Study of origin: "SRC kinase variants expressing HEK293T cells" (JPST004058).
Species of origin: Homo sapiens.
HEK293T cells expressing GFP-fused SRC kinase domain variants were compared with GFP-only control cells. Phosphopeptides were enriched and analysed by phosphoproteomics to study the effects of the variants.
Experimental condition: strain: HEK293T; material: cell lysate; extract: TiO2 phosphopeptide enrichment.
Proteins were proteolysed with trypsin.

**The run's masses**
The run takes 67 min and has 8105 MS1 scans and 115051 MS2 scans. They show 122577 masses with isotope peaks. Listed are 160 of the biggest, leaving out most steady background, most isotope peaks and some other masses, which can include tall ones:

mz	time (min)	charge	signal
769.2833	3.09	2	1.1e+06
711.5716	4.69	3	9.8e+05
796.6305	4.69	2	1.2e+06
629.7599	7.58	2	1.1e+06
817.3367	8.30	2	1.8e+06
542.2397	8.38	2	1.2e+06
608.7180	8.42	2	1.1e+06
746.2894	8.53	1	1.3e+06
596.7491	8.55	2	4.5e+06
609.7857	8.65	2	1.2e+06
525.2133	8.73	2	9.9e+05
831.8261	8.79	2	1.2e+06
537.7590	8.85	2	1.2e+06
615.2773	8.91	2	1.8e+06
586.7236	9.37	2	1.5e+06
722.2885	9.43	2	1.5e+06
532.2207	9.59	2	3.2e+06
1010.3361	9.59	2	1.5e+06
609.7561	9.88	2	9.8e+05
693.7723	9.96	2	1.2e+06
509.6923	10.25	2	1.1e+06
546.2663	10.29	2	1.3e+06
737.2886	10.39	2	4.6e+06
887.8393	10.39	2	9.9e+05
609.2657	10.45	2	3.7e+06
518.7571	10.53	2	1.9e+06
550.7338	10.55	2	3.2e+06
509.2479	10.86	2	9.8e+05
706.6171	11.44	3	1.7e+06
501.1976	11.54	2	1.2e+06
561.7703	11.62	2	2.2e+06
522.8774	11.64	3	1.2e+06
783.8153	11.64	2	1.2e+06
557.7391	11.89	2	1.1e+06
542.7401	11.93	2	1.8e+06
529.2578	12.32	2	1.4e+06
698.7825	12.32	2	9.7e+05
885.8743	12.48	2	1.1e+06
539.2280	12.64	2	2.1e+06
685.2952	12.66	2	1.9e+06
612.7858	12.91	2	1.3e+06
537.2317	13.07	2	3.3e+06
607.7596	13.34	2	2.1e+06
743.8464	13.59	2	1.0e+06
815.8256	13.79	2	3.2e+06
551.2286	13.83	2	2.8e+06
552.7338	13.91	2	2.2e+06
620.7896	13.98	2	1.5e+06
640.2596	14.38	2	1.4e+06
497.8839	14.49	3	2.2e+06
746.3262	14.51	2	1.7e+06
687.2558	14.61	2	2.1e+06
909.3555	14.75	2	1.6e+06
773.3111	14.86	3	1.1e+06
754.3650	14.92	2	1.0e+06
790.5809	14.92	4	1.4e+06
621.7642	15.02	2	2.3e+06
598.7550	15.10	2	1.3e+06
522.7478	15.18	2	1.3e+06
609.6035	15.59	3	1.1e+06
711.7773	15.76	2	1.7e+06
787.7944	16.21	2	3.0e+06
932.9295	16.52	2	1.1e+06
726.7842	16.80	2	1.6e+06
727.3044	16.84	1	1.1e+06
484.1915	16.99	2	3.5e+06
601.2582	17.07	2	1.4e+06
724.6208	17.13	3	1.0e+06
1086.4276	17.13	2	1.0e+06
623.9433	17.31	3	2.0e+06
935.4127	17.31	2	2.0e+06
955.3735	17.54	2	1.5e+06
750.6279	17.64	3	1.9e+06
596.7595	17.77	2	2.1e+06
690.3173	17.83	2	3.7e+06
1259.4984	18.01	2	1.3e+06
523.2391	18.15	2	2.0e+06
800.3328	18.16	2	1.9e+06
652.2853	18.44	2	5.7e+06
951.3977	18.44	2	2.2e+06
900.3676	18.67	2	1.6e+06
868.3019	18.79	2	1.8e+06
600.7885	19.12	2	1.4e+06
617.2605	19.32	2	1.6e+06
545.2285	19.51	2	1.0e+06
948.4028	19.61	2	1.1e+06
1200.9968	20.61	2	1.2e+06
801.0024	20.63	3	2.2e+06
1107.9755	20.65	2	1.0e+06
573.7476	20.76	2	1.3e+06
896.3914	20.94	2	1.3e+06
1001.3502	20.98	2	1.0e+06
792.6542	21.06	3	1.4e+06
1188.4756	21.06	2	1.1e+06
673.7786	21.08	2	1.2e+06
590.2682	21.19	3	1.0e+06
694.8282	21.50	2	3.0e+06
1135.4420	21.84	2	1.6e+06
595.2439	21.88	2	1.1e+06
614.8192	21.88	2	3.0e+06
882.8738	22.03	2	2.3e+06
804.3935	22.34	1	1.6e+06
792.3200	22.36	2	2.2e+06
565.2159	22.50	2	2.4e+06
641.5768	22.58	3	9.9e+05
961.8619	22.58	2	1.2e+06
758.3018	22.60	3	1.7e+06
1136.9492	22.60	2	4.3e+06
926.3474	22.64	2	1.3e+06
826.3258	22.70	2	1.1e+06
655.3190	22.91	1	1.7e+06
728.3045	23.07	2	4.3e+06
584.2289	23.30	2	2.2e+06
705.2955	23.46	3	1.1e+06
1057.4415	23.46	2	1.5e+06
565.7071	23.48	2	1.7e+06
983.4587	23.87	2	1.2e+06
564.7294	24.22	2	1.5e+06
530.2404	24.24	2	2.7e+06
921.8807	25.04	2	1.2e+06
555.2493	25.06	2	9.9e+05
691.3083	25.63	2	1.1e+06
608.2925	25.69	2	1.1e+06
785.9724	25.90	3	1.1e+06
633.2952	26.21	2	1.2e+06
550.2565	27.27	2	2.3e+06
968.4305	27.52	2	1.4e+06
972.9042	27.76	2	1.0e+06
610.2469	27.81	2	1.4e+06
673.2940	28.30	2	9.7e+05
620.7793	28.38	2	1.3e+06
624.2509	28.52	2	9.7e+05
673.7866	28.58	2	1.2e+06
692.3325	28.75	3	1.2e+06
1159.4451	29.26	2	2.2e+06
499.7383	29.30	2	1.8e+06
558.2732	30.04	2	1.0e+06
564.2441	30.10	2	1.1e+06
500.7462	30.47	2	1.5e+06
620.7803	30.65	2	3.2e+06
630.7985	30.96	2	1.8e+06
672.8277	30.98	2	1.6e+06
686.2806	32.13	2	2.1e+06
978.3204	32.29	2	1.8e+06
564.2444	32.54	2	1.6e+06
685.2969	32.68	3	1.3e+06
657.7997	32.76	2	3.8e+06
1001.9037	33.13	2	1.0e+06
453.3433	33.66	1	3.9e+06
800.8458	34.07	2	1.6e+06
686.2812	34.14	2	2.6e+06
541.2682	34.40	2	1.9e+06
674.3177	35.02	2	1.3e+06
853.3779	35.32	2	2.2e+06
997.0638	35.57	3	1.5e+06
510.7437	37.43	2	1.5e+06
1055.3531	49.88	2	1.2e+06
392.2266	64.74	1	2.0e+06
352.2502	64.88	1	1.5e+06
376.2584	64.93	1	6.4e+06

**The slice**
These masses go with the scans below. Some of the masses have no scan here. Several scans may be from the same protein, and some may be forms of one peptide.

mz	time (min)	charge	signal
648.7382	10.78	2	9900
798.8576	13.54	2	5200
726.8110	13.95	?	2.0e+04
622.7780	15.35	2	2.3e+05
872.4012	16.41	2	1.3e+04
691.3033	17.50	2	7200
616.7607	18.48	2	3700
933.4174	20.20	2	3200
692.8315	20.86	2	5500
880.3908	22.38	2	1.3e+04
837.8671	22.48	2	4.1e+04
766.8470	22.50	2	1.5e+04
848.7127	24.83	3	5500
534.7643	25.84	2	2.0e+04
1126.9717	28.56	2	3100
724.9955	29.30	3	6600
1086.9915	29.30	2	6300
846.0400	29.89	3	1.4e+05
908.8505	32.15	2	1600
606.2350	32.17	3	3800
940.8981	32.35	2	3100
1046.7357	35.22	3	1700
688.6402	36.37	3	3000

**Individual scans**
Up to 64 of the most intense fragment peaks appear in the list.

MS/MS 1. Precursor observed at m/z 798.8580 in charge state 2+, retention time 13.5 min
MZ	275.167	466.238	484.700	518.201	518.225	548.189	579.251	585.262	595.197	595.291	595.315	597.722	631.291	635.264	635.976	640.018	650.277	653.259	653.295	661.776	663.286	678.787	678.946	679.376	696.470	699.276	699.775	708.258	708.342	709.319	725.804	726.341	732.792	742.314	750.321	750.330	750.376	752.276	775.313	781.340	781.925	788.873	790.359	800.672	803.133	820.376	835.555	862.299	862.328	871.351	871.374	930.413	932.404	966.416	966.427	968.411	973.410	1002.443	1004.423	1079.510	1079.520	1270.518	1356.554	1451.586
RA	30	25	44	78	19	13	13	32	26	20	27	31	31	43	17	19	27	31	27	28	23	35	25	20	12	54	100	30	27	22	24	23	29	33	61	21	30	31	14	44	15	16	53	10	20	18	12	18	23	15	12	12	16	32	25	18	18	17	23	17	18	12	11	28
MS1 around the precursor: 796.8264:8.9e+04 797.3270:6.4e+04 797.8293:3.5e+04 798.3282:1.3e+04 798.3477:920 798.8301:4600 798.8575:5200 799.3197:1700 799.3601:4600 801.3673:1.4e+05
Annotation: -
Candidates: no peptide assigned

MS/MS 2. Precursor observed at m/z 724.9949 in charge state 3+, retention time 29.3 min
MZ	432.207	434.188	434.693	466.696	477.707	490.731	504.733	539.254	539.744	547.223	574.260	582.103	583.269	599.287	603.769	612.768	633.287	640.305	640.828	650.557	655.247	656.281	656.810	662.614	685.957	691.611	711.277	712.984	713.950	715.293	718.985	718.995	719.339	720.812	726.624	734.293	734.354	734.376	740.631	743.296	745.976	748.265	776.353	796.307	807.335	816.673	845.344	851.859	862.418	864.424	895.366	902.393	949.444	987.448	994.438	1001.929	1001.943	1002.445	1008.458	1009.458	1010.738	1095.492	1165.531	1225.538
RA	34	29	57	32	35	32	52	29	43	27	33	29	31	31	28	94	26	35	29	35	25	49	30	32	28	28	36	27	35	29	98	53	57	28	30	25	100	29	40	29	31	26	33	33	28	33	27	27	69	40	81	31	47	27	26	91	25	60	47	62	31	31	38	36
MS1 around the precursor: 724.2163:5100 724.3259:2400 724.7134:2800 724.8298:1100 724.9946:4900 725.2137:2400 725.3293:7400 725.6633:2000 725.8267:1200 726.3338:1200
Annotation: y6 734.354, y7 862.418, y8 949.444, y9 2+ 539.744, y10 1165.531, y10 2+ 583.269, y17 2+ 1001.929, b7 796.307, b8 895.366, b9 1008.458, b9 2+ 504.733, b10 1095.492, b11 2+ 612.768, b12 2+ 656.281, y10-H2O 2+ 574.260, b11-H2O 2+ 603.769, precursor-H2O 3+ 718.995
Candidates: {"AVTSGHY(ph)VLSESQSELEEK": "highly likely"}

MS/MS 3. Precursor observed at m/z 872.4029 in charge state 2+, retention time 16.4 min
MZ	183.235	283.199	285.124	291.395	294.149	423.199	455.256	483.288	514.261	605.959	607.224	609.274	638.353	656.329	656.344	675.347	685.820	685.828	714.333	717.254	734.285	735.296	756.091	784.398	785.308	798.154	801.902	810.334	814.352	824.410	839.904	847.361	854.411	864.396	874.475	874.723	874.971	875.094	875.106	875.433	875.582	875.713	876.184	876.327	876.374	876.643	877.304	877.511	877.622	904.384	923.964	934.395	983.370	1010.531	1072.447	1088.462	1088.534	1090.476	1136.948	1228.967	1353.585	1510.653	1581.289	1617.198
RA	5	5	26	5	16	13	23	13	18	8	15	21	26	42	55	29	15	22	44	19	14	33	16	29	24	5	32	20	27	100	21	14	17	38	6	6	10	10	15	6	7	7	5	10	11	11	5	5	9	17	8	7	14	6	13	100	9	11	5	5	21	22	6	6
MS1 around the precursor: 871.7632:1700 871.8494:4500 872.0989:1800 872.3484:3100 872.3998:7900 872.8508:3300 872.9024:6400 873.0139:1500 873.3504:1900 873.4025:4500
Annotation: y5 734.285, y6 847.361, y7 904.384, y9 1088.462, y12 2+ 685.820, y13 2+ 714.333, b8 656.329, b12 1010.531, b15 1510.653, y5-NH3 717.254, y12-NH3 1353.585
Candidates: {"AASSGPGKPSGLQY(ph)ESK": "highly likely"}

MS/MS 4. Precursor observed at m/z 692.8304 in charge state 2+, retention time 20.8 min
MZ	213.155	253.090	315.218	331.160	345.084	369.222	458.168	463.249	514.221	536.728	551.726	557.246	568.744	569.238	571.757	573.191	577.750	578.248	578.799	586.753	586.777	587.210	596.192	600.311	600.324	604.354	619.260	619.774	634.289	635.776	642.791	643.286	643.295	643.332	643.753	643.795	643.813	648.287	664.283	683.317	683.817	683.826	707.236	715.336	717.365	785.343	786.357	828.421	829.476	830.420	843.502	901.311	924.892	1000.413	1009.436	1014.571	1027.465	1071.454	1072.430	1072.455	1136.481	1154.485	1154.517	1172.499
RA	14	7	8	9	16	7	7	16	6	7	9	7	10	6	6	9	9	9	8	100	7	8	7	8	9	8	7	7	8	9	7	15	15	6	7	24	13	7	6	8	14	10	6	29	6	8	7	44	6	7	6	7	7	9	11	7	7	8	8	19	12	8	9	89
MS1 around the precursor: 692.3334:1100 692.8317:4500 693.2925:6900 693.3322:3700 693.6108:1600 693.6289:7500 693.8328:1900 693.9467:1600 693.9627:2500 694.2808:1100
Annotation: y4 463.249, y5 600.311, y6 715.336, y7 828.421, y8 1071.454, y9 1172.499, y9 2+ 586.753, y10 2+ 643.295, b4 557.246, b6 785.343, b8 1009.436, b10 2+ 619.774, y9-H2O 1154.485, y9-H2O 2+ 577.750, y9-NH3 2+ 578.248, y10-H2O 2+ 634.289, precursor-H2O 2+ 683.826, TY(ph) internal 345.084, ITY(ph) internal 458.168, y10 2+ isotope 643.795
Candidates: {"VITY(ph)LDHSTQK": "almost certain"}

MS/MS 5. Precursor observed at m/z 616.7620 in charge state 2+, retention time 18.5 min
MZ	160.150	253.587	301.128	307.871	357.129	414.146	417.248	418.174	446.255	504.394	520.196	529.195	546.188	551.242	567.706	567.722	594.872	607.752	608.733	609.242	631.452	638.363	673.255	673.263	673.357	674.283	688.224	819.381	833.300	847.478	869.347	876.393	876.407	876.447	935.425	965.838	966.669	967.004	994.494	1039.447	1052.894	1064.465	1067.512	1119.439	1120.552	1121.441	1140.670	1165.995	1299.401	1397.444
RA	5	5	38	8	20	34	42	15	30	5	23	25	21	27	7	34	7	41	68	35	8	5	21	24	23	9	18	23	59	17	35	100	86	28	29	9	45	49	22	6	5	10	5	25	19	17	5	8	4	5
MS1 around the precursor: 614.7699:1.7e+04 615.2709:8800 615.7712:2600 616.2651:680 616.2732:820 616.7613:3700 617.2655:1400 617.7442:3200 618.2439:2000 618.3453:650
Annotation: y3 417.248, y6 819.381, y7 876.393, y8 1119.439, b2 357.129, b3 414.146, b5 688.224, precursor-H2O 2+ 607.752
Candidates: {"IY(ph)GC(cam)NQIER": "almost certain"}

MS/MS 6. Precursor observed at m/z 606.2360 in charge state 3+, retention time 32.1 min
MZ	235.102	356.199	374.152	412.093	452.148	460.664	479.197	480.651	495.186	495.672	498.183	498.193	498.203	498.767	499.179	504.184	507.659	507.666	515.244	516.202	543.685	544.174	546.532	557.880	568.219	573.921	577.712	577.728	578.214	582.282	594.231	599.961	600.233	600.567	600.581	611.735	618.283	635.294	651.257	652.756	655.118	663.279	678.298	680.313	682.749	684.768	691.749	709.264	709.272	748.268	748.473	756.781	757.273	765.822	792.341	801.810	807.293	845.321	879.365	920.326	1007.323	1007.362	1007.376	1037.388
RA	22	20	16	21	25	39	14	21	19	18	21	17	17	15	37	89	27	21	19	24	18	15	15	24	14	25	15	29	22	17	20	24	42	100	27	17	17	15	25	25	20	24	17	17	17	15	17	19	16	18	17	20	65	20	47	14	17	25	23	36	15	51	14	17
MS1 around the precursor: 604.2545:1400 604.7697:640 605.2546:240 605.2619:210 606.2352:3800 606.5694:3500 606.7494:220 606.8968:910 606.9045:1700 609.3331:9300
Annotation: y5 757.273, y6 920.326, y6 2+ 460.664, y7 1007.362, y7 2+ 504.184, y8 2+ 577.712, y9 2+ 651.257, b5 516.202, b6 663.279, y6-NH3 2+ 452.148, y7-H2O 2+ 495.186, y7-NH3 2+ 495.672, y11-H2O 2+ 756.781, b5-H2O 498.193, b5-NH3 499.179, b7-H2O 792.341, b8-H2O 879.365, precursor-H2O 3+ 600.233, precursor-NH3 3+ 600.567
Candidates: {"QSANDFFSYY(ph)DSHR": "highly likely"}

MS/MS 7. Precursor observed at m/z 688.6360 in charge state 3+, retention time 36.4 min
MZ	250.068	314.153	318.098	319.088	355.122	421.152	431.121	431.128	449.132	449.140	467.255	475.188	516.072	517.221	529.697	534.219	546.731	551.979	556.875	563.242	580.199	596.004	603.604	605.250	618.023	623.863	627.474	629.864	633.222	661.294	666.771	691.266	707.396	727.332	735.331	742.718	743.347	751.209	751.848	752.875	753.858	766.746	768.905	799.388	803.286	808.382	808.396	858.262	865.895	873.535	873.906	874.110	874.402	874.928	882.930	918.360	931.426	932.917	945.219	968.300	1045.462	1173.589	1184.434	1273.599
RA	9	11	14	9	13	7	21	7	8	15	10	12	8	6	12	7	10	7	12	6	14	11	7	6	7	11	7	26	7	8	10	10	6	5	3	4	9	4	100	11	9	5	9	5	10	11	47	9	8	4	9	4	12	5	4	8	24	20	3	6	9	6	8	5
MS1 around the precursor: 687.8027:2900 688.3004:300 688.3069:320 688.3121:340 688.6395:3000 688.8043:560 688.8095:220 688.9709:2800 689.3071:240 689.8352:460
Annotation: y12 2+ 751.848, y13 2+ 808.396, y14 2+ 873.906, y15 2+ 931.426, b3 318.098, b4 449.132, b6 691.266, y12-NH3 2+ 743.347, y13-H2O 2+ 799.388, b4-H2O 431.121, DDMI internal 475.188, y14 2+ isotope 874.402
Candidates: {"SDDMIETVY(ph)NDRGEIVK": "highly likely"}

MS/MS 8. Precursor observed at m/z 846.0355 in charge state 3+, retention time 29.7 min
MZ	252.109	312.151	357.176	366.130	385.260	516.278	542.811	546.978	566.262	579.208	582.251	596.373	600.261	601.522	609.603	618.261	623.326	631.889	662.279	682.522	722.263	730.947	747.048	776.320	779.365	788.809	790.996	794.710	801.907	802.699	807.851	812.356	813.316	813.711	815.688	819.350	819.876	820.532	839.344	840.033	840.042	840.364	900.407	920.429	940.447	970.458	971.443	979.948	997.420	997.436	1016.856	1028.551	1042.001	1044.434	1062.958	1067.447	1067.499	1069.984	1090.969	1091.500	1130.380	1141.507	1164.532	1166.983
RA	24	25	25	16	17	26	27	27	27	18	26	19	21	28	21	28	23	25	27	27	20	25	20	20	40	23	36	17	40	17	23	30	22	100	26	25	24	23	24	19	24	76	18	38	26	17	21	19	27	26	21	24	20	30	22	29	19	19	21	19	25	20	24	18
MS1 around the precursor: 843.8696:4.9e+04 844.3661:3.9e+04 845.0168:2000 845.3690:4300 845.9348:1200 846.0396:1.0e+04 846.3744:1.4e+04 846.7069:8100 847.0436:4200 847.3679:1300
Annotation: y14 2+ 819.350, y18 2+ 997.436, b4 357.176, b7 600.261, b22 2+ 1166.983, b7-H2O 582.251, precursor-H2O 3+ 840.033, precursor-NH3 3+ 840.364
Candidates: {"GPTTGEGALDLSDVHS(ph)PPKS(ph)PEGK": "more likely than not", "GPTTGEGALDLS(ph)DVHS(ph)PPKSPEGK": "less likely"}
The fragments leave the site open.

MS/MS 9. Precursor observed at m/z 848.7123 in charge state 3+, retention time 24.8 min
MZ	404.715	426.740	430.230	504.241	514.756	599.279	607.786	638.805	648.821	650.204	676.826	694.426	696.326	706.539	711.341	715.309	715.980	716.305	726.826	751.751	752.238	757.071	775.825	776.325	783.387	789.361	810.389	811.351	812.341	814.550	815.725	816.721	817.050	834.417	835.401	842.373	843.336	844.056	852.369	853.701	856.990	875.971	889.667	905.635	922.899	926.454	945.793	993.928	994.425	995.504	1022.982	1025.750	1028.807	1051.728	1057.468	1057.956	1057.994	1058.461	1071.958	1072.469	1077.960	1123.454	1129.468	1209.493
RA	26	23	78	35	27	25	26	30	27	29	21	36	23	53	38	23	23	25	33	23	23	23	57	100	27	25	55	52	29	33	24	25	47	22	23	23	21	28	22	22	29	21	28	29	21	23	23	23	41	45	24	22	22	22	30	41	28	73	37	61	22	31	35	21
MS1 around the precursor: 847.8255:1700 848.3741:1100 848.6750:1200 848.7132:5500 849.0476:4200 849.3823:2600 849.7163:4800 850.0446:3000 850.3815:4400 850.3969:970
Annotation: y4 430.230, y11 1123.454, y16 2+ 775.825, y17 2+ 811.351, b16 2+ 711.341, b23 2+ 1057.956, y16-H3PO4 2+ 726.826, b9-H2O 834.417, b18-H3PO4 2+ 789.361, y16 2+ isotope 776.325, b23 2+ isotope 1058.461
Candidates: {"GGAHLTESVAAPDSGASS(ph)PAAAEPGEK": "about even", "GGAHLTESVAAPDSGAS(ph)SPAAAEPGEK": "less likely"}
The fragments leave the site open.

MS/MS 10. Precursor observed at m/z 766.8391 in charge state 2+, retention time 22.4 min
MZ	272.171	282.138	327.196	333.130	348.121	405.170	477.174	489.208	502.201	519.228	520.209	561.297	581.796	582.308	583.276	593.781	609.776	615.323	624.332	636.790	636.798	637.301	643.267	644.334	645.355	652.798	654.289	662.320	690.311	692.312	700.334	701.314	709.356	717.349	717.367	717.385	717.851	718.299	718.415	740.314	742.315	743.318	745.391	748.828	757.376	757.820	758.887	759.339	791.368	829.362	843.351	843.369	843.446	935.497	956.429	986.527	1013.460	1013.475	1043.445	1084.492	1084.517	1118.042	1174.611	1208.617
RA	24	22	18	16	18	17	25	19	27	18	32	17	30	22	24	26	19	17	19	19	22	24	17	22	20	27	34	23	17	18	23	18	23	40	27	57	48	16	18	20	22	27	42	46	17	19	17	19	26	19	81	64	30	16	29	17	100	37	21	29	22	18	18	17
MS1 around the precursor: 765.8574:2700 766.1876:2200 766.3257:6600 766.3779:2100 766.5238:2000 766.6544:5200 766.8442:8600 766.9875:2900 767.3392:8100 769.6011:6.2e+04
Annotation: y2 272.171, y6 742.315, y7 843.369, y8 956.429, y9 1013.460, y10 1084.492, y12 2+ 636.798, y13 2+ 701.314, b3 348.121, b5 520.209, b7 690.311, b8 791.368, y6-H3PO4 644.334, y7-H3PO4 745.391, y10-H3PO4 986.527, y12-H3PO4 1174.611, y13-H2O 2+ 692.312, b5-H2O 502.201, a7 662.320, precursor-H3PO4 2+ 717.851, precursor-H2O 2+ 757.820, y12 2+ isotope 637.301
Candidates: {"MESTAGITTTTS(ph)PR": "about even", "MESTAGITT(ph)TTSPR": "about even"}
The fragments leave the site open.

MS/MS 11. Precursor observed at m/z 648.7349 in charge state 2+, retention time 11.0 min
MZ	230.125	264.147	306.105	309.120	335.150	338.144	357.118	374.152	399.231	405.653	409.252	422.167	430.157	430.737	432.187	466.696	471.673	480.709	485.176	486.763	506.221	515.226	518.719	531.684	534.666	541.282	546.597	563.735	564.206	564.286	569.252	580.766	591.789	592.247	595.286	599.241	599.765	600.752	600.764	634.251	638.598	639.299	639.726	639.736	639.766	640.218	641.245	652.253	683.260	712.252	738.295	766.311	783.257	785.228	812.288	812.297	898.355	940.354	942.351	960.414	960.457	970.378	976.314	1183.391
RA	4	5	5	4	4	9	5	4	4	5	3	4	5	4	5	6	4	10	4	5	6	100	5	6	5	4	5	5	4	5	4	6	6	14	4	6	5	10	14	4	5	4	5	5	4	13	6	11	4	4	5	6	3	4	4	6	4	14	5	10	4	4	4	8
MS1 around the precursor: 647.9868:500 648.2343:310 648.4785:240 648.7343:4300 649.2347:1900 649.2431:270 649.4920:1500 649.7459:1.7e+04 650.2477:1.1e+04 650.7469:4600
Annotation: y3 422.167, y5 652.253, y6 812.288, y7 940.354, y8 1183.391, b2 357.118, b3 485.176, y5-H2O 634.251, precursor-H2O 2+ 639.726, precursor-NH3 2+ 640.218
Candidates: {"IY(ph)QC(cam)TEC(cam)DK": "almost certain"}

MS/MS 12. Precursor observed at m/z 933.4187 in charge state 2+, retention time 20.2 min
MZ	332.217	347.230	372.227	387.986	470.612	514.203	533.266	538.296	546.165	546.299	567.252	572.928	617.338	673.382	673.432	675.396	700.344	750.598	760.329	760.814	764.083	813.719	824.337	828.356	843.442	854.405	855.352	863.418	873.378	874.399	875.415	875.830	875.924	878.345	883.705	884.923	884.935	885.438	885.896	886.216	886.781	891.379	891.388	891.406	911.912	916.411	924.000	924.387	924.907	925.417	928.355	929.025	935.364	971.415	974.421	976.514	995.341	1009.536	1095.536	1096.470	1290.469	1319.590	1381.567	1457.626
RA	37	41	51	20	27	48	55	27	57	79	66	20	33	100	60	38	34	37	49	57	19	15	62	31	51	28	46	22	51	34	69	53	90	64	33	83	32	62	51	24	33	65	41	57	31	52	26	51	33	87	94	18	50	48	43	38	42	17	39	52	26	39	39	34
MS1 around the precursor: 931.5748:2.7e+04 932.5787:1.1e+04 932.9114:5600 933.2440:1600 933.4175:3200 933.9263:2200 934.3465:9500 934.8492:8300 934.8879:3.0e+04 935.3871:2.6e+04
Annotation: y3 347.230, y6 673.382, y7 854.405, b5 567.252, b8 828.356, b9 925.417, y8-H3PO4 843.442, precursor-NH3 2+ 924.907
Candidates: {"KTS(ph)GLSSSPST(ph)PTQVTK": "less likely", "KTSGLS(ph)SSPST(ph)PTQVTK": "less likely", "KT(ph)SGLSSSPST(ph)PTQVTK": "less likely", "KTSGLSS(ph)SPST(ph)PTQVTK": "less likely"}
The fragments leave the site open.

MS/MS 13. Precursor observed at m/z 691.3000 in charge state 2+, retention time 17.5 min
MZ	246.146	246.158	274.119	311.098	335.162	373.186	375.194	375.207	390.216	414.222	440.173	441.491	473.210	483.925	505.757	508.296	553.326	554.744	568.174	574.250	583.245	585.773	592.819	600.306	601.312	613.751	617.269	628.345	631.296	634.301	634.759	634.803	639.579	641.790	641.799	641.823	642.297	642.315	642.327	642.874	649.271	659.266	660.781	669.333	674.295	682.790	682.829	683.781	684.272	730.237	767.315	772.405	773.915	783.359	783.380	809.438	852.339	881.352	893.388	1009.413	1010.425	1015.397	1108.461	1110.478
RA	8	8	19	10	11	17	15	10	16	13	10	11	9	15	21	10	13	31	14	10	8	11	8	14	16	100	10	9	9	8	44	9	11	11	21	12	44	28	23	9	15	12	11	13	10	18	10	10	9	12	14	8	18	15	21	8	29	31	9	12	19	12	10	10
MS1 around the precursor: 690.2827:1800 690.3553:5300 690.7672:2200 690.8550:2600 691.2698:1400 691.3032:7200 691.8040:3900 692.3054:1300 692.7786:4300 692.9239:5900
Annotation: y2 246.158, y3 375.194, y5 600.306, y6 767.315, y7 881.352, y8 1009.413, y9 1108.461, y9 2+ 554.744, y10 2+ 634.759, b2 274.119, b3 373.186, y6-H3PO4 669.333, y7-H3PO4 783.380, y9-H3PO4 2+ 505.757, y10-H3PO4 2+ 585.773, precursor-H3PO4 2+ 642.315, precursor-NH3 2+ 682.790
Candidates: {"LC(cam)VQNS(ph)PQEAR": "almost certain"}

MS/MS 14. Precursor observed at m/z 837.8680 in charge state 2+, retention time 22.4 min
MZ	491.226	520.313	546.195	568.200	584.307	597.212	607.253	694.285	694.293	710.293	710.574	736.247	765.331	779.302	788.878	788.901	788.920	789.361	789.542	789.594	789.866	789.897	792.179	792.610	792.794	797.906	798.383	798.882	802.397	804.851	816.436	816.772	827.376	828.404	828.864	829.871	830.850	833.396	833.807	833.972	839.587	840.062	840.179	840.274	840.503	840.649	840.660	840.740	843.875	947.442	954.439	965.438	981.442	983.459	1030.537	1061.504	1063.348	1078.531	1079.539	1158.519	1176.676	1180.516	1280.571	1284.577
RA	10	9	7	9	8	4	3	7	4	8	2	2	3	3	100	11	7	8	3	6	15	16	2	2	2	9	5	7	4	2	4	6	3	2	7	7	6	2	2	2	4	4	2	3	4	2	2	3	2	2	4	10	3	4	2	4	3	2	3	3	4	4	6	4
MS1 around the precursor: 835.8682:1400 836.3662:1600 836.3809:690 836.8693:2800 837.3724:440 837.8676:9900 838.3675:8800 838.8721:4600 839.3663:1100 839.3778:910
Annotation: y5 607.253, y6 694.285, y7 765.331, y9 965.438, y10 1078.531, y12 1280.571, b5 597.212, b6 710.293, b9 981.442, b9 2+ 491.226, y9-H2O 947.442, y10-NH3 1061.504, b7-H2O 779.302, precursor-H3PO4 2+ 788.878, precursor-H2O 2+ 828.864
Candidates: {"RAS(ph)SDLSIASSEEDK": "about even", "RASS(ph)DLSIASSEEDK": "less likely"}
The fragments leave the site open.

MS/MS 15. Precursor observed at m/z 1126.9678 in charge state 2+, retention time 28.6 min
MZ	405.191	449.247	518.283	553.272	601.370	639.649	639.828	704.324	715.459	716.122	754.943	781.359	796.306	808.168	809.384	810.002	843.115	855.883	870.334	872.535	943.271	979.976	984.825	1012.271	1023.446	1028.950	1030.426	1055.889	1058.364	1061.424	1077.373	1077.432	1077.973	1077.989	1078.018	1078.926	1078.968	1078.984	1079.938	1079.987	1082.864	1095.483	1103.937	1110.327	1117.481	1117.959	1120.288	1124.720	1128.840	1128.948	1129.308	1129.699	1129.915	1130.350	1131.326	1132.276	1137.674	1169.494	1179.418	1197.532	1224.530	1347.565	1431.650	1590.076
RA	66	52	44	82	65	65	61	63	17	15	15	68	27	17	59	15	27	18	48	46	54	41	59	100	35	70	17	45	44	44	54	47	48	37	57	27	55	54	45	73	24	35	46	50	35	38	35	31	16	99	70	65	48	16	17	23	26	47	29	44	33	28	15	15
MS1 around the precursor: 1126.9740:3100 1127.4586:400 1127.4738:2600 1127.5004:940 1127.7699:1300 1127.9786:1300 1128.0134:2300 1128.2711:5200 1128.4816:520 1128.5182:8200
Annotation: y3 405.191, y4 518.283, b6 553.272, b7 796.306, b10 1095.483, b11 1224.530, precursor-H3PO4 2+ 1077.989, precursor-H2O 2+ 1117.959
Candidates: {"AVTSGHY(ph)VLSES(ph)QSELEEK": "more likely than not", "AVTSGHY(ph)VLSESQS(ph)ELEEK": "less likely"}
The fragments leave the site open.

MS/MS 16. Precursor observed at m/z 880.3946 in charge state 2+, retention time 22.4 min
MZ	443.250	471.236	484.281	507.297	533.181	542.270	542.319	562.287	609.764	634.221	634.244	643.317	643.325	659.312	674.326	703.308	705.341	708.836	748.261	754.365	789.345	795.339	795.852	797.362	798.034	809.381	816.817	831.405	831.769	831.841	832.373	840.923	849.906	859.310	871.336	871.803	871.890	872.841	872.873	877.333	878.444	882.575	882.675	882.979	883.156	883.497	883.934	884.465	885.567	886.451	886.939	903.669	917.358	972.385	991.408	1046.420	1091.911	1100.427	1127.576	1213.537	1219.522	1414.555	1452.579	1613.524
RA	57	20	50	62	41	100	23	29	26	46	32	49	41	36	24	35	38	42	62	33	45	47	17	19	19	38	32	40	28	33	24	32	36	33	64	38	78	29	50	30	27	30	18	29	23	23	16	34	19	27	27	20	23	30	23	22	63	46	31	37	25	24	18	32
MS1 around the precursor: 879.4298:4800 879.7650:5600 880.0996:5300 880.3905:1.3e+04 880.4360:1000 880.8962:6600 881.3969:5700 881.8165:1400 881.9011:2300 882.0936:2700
Annotation: y3 533.181, y4 634.221, y5 748.261, y9 2+ 609.764, y12 2+ 795.339, b4 471.236, b5 542.270, b6 643.317, b8 884.465, y6-NH3 859.310, y7-NH3 972.385, y8-NH3 1100.427, b7-NH3 754.365, precursor-H3PO4 2+ 831.405, precursor-NH3 2+ 871.890
Candidates: {"LGHYATQLQNTY(ph)DR": "almost certain"}

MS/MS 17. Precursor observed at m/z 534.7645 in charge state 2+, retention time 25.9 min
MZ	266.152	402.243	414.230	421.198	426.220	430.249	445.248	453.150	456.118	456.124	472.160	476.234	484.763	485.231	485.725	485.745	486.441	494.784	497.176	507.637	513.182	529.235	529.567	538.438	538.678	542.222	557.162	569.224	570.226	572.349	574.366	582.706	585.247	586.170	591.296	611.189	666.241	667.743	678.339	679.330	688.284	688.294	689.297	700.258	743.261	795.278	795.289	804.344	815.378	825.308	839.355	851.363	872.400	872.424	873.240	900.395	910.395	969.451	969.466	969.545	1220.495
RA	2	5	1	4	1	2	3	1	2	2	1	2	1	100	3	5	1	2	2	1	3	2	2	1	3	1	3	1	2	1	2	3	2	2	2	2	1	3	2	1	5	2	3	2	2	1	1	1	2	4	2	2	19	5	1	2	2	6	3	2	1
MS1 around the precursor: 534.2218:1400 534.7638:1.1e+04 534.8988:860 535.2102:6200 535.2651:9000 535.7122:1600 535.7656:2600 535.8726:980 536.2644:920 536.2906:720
Annotation: y3 402.243, y5 572.349, y6 815.378, y7 872.400, y8 969.451, y8 2+ 485.231, b4 497.176
Candidates: {"VPGY(ph)GLQVR": "almost certain"}

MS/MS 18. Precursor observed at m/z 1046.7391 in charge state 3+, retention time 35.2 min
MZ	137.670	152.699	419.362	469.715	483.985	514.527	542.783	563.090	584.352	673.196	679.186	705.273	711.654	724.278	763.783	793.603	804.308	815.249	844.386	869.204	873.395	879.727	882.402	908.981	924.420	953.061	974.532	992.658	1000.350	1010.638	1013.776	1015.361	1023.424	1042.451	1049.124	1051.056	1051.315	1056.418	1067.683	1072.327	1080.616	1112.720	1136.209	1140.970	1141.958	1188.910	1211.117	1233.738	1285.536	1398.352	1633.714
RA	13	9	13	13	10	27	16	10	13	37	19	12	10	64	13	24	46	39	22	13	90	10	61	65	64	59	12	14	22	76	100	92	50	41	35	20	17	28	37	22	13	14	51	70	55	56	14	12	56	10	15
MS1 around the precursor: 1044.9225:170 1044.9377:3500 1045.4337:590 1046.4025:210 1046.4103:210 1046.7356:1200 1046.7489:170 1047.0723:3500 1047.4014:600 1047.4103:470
Annotation: -
Candidates: not identified

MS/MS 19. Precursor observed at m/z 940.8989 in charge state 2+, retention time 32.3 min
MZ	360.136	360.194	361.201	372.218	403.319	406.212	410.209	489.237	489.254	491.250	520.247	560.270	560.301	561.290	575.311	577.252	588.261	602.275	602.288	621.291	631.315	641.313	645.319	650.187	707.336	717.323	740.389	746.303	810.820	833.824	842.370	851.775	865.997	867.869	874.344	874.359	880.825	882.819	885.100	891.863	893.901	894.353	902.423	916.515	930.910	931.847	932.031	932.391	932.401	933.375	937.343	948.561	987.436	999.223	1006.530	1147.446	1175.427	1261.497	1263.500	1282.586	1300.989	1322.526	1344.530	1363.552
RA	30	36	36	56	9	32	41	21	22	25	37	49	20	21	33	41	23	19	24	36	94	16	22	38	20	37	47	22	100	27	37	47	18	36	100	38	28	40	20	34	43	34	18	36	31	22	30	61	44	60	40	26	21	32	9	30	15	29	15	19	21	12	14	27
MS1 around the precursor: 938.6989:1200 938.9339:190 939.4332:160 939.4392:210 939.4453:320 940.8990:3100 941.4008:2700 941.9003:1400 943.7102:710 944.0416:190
Annotation: y3 360.194, y4 489.237, y5 560.270, y6 631.315, y7 874.344, y8 987.436, y9 1147.446, y10 1261.497, y12 2+ 746.303, y13 2+ 810.820, b7 894.353, y11-H2O 1344.530, b5-H2O 602.288, b6-NH3 717.323, precursor-NH3 2+ 932.391, EET internal 360.136
Candidates: {"FLEETNC(cam)LY(ph)AAEGQR": "almost certain"}

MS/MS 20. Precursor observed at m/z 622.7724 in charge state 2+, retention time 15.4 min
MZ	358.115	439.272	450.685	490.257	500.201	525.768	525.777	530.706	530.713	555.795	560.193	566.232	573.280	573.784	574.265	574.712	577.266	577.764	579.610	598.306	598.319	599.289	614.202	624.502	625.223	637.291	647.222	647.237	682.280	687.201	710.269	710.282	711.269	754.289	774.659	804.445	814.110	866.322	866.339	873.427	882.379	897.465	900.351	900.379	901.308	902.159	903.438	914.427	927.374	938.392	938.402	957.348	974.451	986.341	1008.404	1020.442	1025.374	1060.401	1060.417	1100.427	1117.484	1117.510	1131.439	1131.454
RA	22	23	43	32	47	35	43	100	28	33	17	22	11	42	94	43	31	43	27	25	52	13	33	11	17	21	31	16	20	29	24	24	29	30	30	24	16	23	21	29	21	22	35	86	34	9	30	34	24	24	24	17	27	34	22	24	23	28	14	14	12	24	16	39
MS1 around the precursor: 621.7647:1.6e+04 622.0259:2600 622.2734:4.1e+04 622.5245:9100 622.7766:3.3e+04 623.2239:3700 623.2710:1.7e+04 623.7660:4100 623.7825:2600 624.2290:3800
Annotation: y4 647.222, y6 900.379, y6 2+ 450.685, y7 1060.417, y7 2+ 530.706, y8 1131.454, y8 2+ 566.232, b5 598.319, b7 938.392, precursor-H3PO4 2+ 573.784
Candidates: {"IAC(cam)PRPY(ph)C(cam)K": "almost certain"}

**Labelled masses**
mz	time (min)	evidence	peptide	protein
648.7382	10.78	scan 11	IY(ph)QC(cam)TEC(cam)DK	PRDM10
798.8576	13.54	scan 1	unassigned	-
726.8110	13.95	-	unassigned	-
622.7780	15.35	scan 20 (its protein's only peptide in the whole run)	IAC(cam)PRPY(ph)C(cam)K	PIP4P1 (rests on one peptide)
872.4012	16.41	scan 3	AASSGPGKPSGLQY(ph)ESK	BICRA
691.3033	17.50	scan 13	LC(cam)VQNS(ph)PQEAR	CSTF2
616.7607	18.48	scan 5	IY(ph)GC(cam)NQIER	ZNF841
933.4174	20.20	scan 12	KTS(ph)GLSSSPST(ph)PTQVTK (only a guess)	PRKAG2, if the peptide is right
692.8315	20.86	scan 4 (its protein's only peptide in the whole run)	VITY(ph)LDHSTQK	CUL4A (rests on one peptide)
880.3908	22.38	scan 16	LGHYATQLQNTY(ph)DR	STAT5B
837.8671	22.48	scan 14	RAS(ph)SDLSIASSEEDK (site uncertain)	SLK
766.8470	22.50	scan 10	MESTAGITTTTS(ph)PR (site uncertain)	RB1CC1
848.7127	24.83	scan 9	GGAHLTESVAAPDSGASS(ph)PAAAEPGEK (only a guess)	MAP3K1, if the peptide is right
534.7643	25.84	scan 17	VPGY(ph)GLQVR	CWC25
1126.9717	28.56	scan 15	AVTSGHY(ph)VLSES(ph)QSELEEK (site uncertain)	PRDM10
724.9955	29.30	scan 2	AVTSGHY(ph)VLSESQSELEEK	PRDM10
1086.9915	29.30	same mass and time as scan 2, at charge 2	AVTSGHY(ph)VLSESQSELEEK	PRDM10
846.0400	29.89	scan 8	GPTTGEGALDLSDVHS(ph)PPKS(ph)PEGK (site uncertain)	CEP43
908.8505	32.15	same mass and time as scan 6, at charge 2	QSANDFFSYY(ph)DSHR	NUP205
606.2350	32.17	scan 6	QSANDFFSYY(ph)DSHR	NUP205
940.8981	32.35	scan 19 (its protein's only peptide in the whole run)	FLEETNC(cam)LY(ph)AAEGQR	CUL4A (rests on one peptide)
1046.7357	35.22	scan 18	unassigned	-
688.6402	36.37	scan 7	SDDMIETVY(ph)NDRGEIVK	ARHGEF10

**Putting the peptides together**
- Scans 2, 11 and 15: 2 peptides of PR domain zinc finger protein 10 (PRDM10, Q9NQV6). These scans cover residues 643-651 and 1077-1095 of its 1147 residues.
- Scans 4 and 19: 2 peptides of Cullin-4A (CUL4A, Q13619). These scans cover residues 235-249 and 274-284 of its 759 residues.